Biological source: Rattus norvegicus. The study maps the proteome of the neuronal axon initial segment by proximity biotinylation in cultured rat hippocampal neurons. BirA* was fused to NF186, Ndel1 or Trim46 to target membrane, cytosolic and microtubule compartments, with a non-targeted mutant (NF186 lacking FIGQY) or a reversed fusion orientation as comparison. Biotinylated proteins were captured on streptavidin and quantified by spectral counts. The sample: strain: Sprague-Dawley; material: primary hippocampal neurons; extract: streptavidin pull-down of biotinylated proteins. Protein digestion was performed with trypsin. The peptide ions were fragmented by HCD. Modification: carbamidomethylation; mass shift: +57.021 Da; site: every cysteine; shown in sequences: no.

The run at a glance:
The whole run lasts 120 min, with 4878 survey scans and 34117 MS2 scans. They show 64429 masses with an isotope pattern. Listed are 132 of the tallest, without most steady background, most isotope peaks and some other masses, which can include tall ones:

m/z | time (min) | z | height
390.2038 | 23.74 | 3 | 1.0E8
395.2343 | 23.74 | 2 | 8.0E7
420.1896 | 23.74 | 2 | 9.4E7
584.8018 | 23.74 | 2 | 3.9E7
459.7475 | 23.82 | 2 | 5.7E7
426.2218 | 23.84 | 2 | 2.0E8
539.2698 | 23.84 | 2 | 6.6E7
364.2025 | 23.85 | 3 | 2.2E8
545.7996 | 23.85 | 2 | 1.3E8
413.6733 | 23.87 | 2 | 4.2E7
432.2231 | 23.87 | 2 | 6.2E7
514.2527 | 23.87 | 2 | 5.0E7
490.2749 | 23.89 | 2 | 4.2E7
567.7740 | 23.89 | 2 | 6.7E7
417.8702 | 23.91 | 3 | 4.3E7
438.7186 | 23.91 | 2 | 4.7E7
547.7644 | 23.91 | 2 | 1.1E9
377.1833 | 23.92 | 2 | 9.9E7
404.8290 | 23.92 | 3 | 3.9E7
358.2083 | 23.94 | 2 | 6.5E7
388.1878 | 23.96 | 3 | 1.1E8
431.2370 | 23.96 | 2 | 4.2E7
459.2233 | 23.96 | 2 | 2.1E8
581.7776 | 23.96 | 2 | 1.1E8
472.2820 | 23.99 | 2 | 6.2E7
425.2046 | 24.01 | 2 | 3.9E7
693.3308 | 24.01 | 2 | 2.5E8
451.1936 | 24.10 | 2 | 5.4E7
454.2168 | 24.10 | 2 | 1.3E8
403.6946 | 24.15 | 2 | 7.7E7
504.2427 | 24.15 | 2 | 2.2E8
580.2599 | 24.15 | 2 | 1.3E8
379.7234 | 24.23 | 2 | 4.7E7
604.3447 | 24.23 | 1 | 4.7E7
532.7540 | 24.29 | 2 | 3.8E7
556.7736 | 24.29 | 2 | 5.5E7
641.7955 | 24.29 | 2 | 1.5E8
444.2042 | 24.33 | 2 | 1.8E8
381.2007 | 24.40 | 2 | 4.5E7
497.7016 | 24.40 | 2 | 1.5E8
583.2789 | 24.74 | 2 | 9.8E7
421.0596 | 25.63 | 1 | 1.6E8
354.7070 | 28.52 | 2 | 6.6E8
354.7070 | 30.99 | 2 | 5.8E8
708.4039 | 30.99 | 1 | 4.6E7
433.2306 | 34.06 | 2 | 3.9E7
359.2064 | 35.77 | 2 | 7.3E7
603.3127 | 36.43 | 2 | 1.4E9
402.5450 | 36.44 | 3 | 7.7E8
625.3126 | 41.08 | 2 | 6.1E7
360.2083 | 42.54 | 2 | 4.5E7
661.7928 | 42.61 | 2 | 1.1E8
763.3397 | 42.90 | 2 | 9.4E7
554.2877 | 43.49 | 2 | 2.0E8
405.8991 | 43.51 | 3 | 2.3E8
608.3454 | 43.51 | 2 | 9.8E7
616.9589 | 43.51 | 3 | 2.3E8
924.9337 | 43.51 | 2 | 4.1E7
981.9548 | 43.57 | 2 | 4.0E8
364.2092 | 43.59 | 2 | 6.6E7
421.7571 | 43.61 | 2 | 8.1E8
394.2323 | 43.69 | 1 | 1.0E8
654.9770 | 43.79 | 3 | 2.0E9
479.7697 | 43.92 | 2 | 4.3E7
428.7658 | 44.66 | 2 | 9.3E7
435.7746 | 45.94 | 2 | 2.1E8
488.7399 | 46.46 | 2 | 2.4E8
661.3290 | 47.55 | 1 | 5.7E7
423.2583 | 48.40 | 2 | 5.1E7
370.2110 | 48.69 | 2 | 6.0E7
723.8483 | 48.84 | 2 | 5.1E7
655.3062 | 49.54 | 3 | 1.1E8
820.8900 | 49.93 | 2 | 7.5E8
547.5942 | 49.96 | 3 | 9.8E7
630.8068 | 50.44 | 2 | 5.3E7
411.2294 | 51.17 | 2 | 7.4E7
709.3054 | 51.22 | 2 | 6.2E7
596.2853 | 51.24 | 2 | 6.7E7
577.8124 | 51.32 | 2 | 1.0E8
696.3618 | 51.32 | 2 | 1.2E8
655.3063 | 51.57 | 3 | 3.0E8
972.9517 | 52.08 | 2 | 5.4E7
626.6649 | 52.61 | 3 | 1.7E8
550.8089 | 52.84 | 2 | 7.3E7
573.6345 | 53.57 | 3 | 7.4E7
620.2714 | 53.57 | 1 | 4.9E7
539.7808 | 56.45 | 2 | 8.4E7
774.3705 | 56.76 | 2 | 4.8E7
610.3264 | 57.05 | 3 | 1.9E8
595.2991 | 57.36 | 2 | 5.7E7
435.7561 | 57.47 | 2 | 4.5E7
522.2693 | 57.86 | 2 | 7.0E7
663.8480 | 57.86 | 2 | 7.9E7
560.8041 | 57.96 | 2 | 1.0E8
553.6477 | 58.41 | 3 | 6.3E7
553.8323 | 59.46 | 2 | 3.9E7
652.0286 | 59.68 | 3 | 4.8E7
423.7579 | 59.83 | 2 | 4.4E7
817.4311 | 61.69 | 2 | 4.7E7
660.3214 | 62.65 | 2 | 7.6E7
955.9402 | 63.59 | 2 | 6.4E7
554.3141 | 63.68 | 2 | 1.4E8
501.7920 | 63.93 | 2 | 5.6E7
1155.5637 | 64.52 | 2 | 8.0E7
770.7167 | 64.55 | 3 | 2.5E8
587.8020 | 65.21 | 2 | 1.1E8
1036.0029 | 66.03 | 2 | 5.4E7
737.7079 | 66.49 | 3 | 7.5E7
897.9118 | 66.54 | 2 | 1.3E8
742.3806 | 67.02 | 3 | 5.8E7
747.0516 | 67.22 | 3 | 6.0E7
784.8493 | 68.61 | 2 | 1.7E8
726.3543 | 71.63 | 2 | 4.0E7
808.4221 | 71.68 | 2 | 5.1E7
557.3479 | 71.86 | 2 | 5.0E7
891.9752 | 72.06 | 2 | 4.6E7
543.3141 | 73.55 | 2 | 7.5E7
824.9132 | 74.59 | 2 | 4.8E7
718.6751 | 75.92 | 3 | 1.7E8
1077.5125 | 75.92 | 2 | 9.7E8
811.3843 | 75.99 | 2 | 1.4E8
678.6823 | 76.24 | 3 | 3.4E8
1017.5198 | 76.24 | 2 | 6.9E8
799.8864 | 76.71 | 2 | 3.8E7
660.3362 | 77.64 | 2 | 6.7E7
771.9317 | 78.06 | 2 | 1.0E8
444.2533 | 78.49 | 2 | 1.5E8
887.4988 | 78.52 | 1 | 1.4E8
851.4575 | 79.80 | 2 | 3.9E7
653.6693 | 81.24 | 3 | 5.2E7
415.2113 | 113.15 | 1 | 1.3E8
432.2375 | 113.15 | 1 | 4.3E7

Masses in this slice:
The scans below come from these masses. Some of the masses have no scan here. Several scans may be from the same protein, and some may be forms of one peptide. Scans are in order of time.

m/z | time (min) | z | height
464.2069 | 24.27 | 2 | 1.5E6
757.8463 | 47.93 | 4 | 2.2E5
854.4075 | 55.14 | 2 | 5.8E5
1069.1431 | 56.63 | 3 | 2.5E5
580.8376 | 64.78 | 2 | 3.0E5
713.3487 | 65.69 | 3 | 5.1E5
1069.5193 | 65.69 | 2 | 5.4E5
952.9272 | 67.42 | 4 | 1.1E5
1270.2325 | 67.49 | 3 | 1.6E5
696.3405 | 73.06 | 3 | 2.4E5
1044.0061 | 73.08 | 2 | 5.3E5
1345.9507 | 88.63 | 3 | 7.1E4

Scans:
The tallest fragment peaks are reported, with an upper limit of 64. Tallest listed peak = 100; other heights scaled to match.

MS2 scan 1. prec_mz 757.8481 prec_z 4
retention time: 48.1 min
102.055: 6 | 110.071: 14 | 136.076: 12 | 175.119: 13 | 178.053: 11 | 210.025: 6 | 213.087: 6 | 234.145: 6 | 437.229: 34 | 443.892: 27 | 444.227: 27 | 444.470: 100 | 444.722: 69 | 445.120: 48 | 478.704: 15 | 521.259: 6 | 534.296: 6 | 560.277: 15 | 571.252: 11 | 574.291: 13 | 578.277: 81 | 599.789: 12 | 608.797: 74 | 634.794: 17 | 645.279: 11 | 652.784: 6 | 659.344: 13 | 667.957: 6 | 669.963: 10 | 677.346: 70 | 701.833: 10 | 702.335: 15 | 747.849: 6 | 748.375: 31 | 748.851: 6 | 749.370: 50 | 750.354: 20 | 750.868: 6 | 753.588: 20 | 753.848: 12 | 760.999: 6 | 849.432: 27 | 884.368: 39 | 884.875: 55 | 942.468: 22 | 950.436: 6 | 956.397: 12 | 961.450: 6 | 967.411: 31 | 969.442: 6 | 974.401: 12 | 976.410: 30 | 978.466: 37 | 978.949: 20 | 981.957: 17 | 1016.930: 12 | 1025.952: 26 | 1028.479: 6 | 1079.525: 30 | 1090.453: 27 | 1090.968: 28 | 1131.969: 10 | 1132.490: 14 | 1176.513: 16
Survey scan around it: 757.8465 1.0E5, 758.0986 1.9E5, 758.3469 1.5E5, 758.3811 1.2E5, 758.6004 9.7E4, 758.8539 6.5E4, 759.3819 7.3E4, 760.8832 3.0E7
Assignment: KDEGEGAEASVGAGDHQEPSVETAVGESASK - fairly confident, 90%
Ions assigned: 102.055 (E immonium), 110.071 (H immonium), 234.145 (y2), 478.704 (b10-H2O++), 521.259 (y5), 560.277 (y6-H2O), 578.277 (y6), 659.344 (y7-H2O), 677.346 (y7), 748.375 (y8), 750.868 (y15-H2O++), 753.588 (precursor-NH3++++), 760.999 (b23+++), 849.432 (y9), 884.368 (b18++), 884.875 (b18++ M+1), 956.397 (b10-H2O), 961.450 (y10-NH3), 967.411 (y30+++), 969.442 (y20-H2O++), 974.401 (b10), 976.410 (b20++), 978.466 (y10), 1016.930 (b21-H2O++), 1025.952 (b21++), 1090.453 (b22++), 1131.969 (b23-H2O++), 1132.490 (b23-NH3++), 1176.513 (b24++)

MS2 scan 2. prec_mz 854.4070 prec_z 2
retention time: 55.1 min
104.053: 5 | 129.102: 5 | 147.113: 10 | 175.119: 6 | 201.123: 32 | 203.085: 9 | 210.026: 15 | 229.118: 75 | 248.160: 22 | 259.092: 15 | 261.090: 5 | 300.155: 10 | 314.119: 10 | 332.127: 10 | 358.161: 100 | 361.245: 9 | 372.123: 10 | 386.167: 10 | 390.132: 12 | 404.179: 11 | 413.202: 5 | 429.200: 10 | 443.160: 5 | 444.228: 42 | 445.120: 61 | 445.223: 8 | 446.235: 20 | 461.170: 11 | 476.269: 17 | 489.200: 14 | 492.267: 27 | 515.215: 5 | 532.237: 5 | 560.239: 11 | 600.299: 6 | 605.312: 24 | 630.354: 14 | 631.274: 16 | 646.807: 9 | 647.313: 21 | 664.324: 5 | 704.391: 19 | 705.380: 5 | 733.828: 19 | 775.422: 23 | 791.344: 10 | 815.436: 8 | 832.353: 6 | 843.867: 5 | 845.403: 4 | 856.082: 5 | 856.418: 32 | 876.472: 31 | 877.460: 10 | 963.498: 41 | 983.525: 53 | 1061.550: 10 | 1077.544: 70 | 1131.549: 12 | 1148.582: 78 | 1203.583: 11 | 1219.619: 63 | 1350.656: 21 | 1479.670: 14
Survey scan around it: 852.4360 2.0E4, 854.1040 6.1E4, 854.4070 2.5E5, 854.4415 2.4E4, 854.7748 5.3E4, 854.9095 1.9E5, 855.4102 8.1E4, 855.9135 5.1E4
Assignment: VEEMAANSTAVEDITK - confident, 99%
Ions assigned: 104.053 (M immonium), 129.102 (y1-H2O), 147.113 (y1), 201.123 (a2), 203.085 (int MA), 229.118 (b2), 248.160 (y2), 259.092 (int EE), 261.090 (int EM), 300.155 (int AVE), 314.119 (int EMA-H2O), 332.127 (int EMA), 358.161 (b3), 361.245 (y3), 372.123 (int EEM-H2O), 390.132 (int EEM), 461.170 (int EEMA), 476.269 (y4), 489.200 (b4), 560.239 (b5), 605.312 (y5), 631.274 (b6), 704.391 (y6), 775.422 (y7), 832.353 (b8), 845.403 (precursor-H2O++), 876.472 (y8), 963.498 (y9), 1077.544 (y10), 1131.549 (y11-NH3), 1148.582 (y11), 1219.619 (y12), 1350.656 (y13)
Likely interfering peptide: SSGATPVSGPPPPAVSSTPAGQPTAVSR (3+, m/z 854.11): 175.119 (y1), 404.179 (b5), 600.299 (b7), 630.354 (y6), 815.436 (y8), 983.525 (y10)

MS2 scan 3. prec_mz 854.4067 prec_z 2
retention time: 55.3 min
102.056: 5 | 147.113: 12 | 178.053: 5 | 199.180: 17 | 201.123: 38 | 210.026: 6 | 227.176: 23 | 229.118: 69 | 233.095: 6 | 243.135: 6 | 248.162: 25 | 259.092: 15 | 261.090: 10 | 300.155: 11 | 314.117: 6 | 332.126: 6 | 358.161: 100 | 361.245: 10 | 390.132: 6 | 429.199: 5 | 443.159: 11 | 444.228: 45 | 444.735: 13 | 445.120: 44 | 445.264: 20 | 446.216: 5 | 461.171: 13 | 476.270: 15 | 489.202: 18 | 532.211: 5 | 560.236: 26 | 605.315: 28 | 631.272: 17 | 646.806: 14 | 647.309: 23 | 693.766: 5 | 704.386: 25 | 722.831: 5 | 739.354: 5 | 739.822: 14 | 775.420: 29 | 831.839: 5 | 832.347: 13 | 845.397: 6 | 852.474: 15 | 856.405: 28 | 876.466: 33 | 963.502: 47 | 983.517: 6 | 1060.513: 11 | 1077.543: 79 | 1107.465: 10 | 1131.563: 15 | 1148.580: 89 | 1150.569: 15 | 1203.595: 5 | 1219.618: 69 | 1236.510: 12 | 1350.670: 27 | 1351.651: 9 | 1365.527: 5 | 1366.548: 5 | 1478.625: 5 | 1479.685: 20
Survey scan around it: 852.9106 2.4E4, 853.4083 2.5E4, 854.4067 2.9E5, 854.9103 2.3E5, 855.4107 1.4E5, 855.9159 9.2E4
The same precursor as scan 2 and at about the same time. Recurring here: that scan's y6, y7, y8, y9, y10, y11, y12 and y13.
Assignment: VEEMAANSTAVEDITK - confident, 99%
Ions assigned: 102.056 (E immonium), 147.113 (y1), 201.123 (a2), 229.118 (b2), 233.095 (int EM-CO), 248.162 (y2), 259.092 (int EE), 261.090 (int EM), 300.155 (int AVE), 314.117 (int EMA-H2O), 332.126 (int EMA), 358.161 (b3), 361.245 (y3), 390.132 (int EEM), 461.171 (int EEMA), 476.270 (y4), 489.202 (b4), 560.236 (b5), 605.315 (y5), 631.272 (b6), 704.386 (y6), 775.420 (y7), 832.347 (b8), 845.397 (precursor-H2O++), 876.466 (y8), 963.502 (y9), 1060.513 (y10-NH3), 1077.543 (y10), 1131.563 (y11-NH3), 1148.580 (y11), 1219.618 (y12), 1350.670 (y13)

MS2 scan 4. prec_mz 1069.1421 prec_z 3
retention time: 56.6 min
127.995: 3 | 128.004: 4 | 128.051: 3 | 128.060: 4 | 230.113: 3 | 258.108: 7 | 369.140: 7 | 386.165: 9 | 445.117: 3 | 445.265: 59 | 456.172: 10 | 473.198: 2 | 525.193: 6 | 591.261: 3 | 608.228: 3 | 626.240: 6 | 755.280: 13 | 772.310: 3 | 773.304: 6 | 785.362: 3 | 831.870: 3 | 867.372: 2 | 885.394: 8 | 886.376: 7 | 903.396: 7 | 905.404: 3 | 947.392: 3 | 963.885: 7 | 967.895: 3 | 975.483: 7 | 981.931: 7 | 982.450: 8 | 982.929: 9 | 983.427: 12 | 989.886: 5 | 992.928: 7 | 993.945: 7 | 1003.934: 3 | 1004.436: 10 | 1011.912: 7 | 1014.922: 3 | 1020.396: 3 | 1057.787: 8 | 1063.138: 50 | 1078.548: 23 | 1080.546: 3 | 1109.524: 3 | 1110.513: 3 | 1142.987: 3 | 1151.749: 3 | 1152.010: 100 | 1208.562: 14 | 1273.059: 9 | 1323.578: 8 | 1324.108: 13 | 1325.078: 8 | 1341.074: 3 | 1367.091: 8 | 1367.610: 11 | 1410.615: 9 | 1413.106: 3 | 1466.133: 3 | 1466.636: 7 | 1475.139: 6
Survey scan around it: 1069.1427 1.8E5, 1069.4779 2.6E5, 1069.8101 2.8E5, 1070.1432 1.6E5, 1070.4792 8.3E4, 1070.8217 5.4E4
Assignment: QEQSSTEIPLQAESDQAAEEEAKDEGEEK - fairly confident, 90%
Ions assigned: 230.113 (a2), 258.108 (b2), 369.140 (b3-NH3), 386.165 (b3), 456.172 (b4-NH3), 473.198 (b4), 591.261 (y5), 772.310 (b7-H2O), 773.304 (b7-NH3), 885.394 (b8-H2O), 886.376 (b8-NH3), 903.396 (b8), 905.404 (y8), 947.392 (y17++), 982.450 (b9-H2O), 982.929 (y18++), 983.427 (b9-NH3), 1063.138 (precursor-H2O+++), 1142.987 (y21-H2O++), 1152.010 (y21++), 1208.562 (y22++), 1273.059 (y23++), 1323.578 (y24++), 1367.091 (y25++), 1410.615 (y26++), 1466.133 (y27-NH3++), 1466.636 (y27-NH3++ M+1)

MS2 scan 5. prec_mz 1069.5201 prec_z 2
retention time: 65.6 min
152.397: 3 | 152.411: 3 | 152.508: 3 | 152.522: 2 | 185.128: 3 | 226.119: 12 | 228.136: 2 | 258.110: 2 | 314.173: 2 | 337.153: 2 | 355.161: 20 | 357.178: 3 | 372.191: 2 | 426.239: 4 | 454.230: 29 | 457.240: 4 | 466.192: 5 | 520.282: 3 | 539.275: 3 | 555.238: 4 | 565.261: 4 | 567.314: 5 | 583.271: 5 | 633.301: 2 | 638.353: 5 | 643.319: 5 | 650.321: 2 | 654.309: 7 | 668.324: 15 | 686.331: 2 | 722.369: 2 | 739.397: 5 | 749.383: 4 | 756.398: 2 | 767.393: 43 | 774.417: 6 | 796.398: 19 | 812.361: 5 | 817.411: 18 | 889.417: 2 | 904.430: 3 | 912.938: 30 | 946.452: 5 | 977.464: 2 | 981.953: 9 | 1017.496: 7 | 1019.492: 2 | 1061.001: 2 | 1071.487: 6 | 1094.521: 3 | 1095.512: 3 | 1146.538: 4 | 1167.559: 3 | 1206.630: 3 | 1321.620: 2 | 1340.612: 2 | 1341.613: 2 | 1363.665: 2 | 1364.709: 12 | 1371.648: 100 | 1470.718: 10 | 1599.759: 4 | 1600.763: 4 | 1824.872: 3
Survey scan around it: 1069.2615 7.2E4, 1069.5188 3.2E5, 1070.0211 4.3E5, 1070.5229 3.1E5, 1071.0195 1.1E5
Assignment: LAEPQEVPQEAEPAEELMK - confident, 99%
Ions assigned: 185.128 (b2), 226.119 (int PQ), 258.110 (int QE), 314.173 (b3), 337.153 (int EPQ-H2O), 355.161 (int EPQ), 357.178 (int QEV), 454.230 (int PQEV), 520.282 (y4), 539.275 (b5), 555.238 (int PQEAE), 565.261 (y10-NH3++), 650.321 (b6-H2O), 668.324 (b6), 686.331 (y12++), 739.397 (a7), 749.383 (b7-H2O), 767.393 (b7), 817.411 (y7), 904.430 (y16-NH3++), 912.938 (y16++), 946.452 (y8), 977.464 (y17++), 1017.496 (y9), 1061.001 (precursor-NH3++), 1146.538 (y10), 1321.620 (b12), 1371.648 (y12), 1470.718 (y13), 1599.759 (y14), 1600.763 (b15-H2O), 1824.872 (y16)

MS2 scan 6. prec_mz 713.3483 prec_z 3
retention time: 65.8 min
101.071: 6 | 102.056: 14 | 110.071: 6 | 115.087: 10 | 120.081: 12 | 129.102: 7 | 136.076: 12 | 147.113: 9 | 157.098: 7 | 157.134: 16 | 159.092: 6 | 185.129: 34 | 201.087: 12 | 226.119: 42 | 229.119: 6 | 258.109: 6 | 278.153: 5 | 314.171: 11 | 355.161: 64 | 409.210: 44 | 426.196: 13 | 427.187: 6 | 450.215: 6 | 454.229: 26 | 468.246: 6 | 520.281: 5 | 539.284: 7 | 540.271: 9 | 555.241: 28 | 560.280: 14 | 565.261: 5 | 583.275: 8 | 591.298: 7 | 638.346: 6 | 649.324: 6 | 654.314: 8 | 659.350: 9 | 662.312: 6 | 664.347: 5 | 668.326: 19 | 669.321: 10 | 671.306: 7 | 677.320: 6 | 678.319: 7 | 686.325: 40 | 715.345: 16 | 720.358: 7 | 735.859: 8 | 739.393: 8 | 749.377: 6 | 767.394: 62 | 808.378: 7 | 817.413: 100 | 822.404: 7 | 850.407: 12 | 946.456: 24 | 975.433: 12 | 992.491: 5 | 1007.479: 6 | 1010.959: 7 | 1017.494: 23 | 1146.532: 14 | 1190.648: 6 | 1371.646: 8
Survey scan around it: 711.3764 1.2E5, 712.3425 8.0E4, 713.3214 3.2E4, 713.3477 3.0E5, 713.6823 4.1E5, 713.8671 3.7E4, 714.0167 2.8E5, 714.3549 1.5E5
The same neutral mass as scan 5, at another charge and at about the same time. Shared peaks include that scan's b7, y4, y7, y8, y9, y10, y12 and y12++.
Assignment: LAEPQEVPQEAEPAEELMK - confident, 99%
Ions assigned: 101.071 (Q immonium), 102.056 (E immonium), 129.102 (y1-H2O), 147.113 (y1), 157.134 (a2), 185.129 (b2), 201.087 (int AE), 226.119 (int PQ), 229.119 (int EV), 258.109 (int QE), 278.153 (y2), 314.171 (b3), 355.161 (int EPQ), 409.210 (y7++), 426.196 (int AEPQ), 454.229 (int PQEV), 520.281 (y4), 539.284 (b5), 555.241 (int PQEAE), 565.261 (y10-NH3++), 649.324 (y5), 668.326 (b6), 671.306 (int PAEELM), 677.320 (y12-H2O++), 686.325 (y12++), 720.358 (y6), 735.859 (y13++), 749.377 (b7-H2O), 767.394 (b7), 817.413 (y7), 946.456 (y8), 1017.494 (y9), 1146.532 (y10), 1371.646 (y12)

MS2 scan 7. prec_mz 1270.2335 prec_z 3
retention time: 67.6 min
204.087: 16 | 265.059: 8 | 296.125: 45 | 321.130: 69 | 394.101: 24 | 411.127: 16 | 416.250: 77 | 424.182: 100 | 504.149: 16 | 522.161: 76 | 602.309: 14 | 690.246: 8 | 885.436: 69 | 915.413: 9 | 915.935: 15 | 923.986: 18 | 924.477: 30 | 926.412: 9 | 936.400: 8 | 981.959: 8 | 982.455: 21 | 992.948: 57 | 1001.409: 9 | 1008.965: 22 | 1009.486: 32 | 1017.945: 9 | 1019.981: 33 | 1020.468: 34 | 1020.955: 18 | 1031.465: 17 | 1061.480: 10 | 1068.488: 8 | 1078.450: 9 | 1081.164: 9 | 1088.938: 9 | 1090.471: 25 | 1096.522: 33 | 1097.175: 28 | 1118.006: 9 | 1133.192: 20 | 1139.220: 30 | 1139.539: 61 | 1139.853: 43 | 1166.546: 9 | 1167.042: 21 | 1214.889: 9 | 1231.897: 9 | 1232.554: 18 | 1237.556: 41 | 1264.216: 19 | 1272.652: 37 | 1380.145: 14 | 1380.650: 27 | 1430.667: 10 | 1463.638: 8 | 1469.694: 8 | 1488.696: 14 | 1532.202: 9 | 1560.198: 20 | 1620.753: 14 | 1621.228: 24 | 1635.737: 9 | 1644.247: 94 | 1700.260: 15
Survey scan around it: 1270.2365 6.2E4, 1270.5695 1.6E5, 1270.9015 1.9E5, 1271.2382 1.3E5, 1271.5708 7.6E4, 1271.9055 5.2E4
Assignment: S[+79.9663]PEQPAGSDTPSELVLSGHGPAAEASGAAGDPADADPATK - fairly confident, 90%
Ions assigned: 265.059 (b2), 296.125 (b3-H3PO4), 394.101 (b3), 416.250 (y4), 424.182 (b4-H3PO4), 504.149 (b4-H2O), 522.161 (b4), 602.309 (y6), 690.246 (b6), 885.436 (y9), 982.455 (y10-H2O), 1008.965 (y23-NH3++), 1167.042 (y26++), 1237.556 (precursor-H3PO4+++), 1264.216 (precursor-H2O+++), 1380.145 (y30++), 1380.650 (y30++ M+1), 1430.667 (y31++), 1560.198 (y34++), 1635.737 (y36-NH3++), 1644.247 (y36++)

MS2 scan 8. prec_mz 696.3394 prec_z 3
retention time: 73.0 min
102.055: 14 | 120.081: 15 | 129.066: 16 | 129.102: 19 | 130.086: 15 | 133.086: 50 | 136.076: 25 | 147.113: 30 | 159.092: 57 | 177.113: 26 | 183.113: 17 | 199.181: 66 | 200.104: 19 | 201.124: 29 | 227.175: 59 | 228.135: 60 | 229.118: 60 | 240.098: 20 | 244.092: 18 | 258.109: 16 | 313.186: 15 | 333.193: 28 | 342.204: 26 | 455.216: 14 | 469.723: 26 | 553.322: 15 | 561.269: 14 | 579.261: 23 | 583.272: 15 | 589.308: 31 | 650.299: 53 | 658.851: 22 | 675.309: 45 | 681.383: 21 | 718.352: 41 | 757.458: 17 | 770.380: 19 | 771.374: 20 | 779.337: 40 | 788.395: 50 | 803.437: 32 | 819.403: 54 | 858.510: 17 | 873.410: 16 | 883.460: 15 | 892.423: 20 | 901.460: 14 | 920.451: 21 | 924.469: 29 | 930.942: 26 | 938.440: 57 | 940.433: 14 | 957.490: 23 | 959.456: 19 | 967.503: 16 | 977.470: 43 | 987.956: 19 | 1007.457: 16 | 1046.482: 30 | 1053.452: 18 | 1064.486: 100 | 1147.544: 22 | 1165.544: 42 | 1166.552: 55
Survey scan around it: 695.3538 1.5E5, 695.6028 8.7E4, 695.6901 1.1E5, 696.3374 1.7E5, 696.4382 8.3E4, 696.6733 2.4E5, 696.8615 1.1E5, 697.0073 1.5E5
Assignment: VELPLEDQVGDLEASSEEK - confident, 99%
Ions assigned: 102.055 (E immonium), 129.102 (y1-H2O), 130.086 (y1-NH3), 147.113 (y1), 201.124 (a2), 229.118 (b2), 342.204 (b3), 455.216 (int PLED), 579.261 (y5), 583.272 (int PLEDQ), 650.299 (y6), 681.383 (b6), 779.337 (y7), 873.410 (y16++), 892.423 (y8), 924.469 (b8), 1007.457 (y9), 1046.482 (y10-H2O), 1064.486 (y10)

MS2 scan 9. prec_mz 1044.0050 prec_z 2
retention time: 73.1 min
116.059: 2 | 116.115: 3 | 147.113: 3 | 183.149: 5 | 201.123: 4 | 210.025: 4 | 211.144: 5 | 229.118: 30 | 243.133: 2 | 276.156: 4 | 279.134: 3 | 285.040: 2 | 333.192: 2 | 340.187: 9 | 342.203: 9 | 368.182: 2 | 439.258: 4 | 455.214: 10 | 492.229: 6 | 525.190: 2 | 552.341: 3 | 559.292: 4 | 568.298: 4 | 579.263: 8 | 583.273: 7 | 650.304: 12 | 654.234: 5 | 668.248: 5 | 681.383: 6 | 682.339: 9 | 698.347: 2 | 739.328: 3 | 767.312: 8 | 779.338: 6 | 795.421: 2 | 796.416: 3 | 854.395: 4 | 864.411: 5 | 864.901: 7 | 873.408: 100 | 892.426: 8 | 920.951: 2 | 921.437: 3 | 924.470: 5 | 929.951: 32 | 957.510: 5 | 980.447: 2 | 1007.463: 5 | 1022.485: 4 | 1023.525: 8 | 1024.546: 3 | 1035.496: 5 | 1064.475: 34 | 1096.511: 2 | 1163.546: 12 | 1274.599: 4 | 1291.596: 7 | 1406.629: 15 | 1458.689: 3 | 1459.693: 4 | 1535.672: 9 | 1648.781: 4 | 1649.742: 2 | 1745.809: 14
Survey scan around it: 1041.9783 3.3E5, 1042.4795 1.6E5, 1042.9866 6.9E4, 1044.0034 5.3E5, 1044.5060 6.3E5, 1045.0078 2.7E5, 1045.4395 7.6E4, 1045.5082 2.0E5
Same neutral mass as scan 8, in a different charge state and at about the same time. Recurring here: that scan's y1, y5, y6, y7, y8, y9, y10 and y16++.
Assignment: VELPLEDQVGDLEASSEEK - confident, 99%
Ions assigned: 147.113 (y1), 183.149 (int LP-CO), 201.123 (a2), 211.144 (int LP), 229.118 (b2), 243.133 (int EL), 276.156 (y2), 340.187 (int ELP), 342.203 (b3), 439.258 (b4), 455.214 (int PLED), 492.229 (y4), 552.341 (b5), 579.263 (y5), 583.273 (int PLEDQ), 650.304 (y6), 681.383 (b6), 682.339 (int PLEDQV), 779.338 (y7), 796.416 (b7), 864.411 (y16-H2O++), 864.901 (y16-NH3++), 873.408 (y16++), 892.426 (y8), 920.951 (y17-H2O++), 921.437 (y17-NH3++), 924.470 (b8), 929.951 (y17++), 1007.463 (y9), 1035.496 (precursor-NH3++), 1064.475 (y10), 1163.546 (y11), 1291.596 (y12), 1406.629 (y13), 1535.672 (y14), 1745.809 (y16)

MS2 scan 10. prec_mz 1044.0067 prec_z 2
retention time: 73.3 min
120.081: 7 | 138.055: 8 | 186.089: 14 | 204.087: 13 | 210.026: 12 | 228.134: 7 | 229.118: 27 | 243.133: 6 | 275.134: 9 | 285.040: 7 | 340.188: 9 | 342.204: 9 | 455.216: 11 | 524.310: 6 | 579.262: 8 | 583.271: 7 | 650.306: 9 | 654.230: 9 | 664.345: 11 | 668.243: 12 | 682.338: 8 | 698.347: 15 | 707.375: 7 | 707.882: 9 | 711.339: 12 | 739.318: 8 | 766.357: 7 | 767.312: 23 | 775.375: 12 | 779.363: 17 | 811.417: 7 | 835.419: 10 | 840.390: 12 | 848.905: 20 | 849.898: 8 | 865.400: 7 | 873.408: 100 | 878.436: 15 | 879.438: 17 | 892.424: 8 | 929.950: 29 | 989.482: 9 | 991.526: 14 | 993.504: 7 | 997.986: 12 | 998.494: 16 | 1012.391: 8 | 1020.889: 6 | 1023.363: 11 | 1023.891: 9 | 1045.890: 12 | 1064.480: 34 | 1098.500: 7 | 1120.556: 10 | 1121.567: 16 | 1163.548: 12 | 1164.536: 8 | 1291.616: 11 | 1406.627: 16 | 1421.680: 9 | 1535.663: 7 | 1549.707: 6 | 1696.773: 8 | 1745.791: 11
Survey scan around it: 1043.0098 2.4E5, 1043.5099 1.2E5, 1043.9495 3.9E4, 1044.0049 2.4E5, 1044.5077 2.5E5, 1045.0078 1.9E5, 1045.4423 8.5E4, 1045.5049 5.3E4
Same neutral mass as scan 8, in a different charge state and at about the same time. Recurring here: scan 8's b2, b3, y5, y6, y8, y10 and y16++.
Assignment: VELPLEDQVGDLEASSEEK - confident, 99%
Ions assigned: 229.118 (b2), 340.188 (int ELP), 342.204 (b3), 455.216 (int PLED), 579.262 (y5), 583.271 (int PLEDQ), 650.306 (y6), 682.338 (int PLEDQV), 873.408 (y16++), 892.424 (y8), 929.950 (y17++), 1064.480 (y10), 1163.548 (y11), 1291.616 (y12), 1406.627 (y13), 1535.663 (y14), 1745.791 (y16)

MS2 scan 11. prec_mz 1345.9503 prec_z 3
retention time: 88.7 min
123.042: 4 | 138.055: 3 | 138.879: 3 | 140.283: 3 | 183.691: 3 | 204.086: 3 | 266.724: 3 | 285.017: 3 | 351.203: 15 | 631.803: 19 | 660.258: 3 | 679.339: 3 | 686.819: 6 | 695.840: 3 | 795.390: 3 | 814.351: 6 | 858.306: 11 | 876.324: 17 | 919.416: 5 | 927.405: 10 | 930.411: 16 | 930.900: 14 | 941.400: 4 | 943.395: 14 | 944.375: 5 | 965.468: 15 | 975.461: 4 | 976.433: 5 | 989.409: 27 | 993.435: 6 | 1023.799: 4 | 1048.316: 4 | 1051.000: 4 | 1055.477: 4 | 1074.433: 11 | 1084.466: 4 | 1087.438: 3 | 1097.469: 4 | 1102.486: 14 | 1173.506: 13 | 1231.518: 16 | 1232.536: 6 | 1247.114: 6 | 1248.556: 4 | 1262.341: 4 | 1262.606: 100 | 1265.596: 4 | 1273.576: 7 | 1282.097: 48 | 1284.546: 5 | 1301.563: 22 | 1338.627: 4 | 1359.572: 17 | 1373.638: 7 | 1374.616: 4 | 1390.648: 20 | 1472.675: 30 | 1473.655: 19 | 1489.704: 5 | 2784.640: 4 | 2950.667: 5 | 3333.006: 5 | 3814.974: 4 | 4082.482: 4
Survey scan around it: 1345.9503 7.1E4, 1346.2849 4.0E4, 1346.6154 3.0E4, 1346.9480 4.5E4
Assignment: DGQEETSEIIEQIPASESNVEEMVQPAESQANDVGFK with an M+1 precursor - fairly confident, 90%
Ions assigned: 351.203 (y3), 631.803 (y12++), 660.258 (b6), 679.339 (y6), 686.819 (y13-H2O++), 695.840 (y13++), 858.306 (b8-H2O), 876.324 (b8), 965.468 (y9), 989.409 (b9), 1084.466 (b10-H2O), 1102.486 (b10), 1231.518 (b11), 1262.606 (y12), 1273.576 (y24-NH3++), 1282.097 (y24++), 1338.627 (y25++), 1359.572 (b12), 1373.638 (y13-NH3), 1390.648 (y13), 1472.675 (b13), 1489.704 (y14)

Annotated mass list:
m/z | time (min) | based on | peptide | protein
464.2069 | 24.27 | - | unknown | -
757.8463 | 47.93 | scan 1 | KDEGEGAEASVGAGDHQEPSVETAVGESASK | Akap12
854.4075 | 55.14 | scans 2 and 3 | VEEMAANSTAVEDITK | Akap12
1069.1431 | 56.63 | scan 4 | QEQSSTEIPLQAESDQAAEEEAKDEGEEK | Akap12
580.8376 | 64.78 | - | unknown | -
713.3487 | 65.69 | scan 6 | LAEPQEVPQEAEPAEELMK | Akap12
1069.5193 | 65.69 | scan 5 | LAEPQEVPQEAEPAEELMK | Akap12
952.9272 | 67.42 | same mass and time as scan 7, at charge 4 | S[+79.9663]PEQPAGSDTPSELVLSGHGPAAEASGAAGDPADADPATK | Akap12
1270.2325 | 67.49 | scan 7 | S[+79.9663]PEQPAGSDTPSELVLSGHGPAAEASGAAGDPADADPATK | Akap12
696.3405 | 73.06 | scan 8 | VELPLEDQVGDLEASSEEK | Akap12
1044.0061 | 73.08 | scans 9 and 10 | VELPLEDQVGDLEASSEEK | Akap12
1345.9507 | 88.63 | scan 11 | DGQEETSEIIEQIPASESNVEEMVQPAESQANDVGFK with an M+1 precursor | Akap12

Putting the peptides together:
- Scans 1, 2, 3, 4, 5, 6, 7, 8, 9, 10 and 11: 7 peptides of A-kinase anchor protein 12 (Akap12, Q5QD51). These scans cover residues 11-50, 103-155, 185-215, 232-260, 356-374 and 433-451 of its 1687 residues.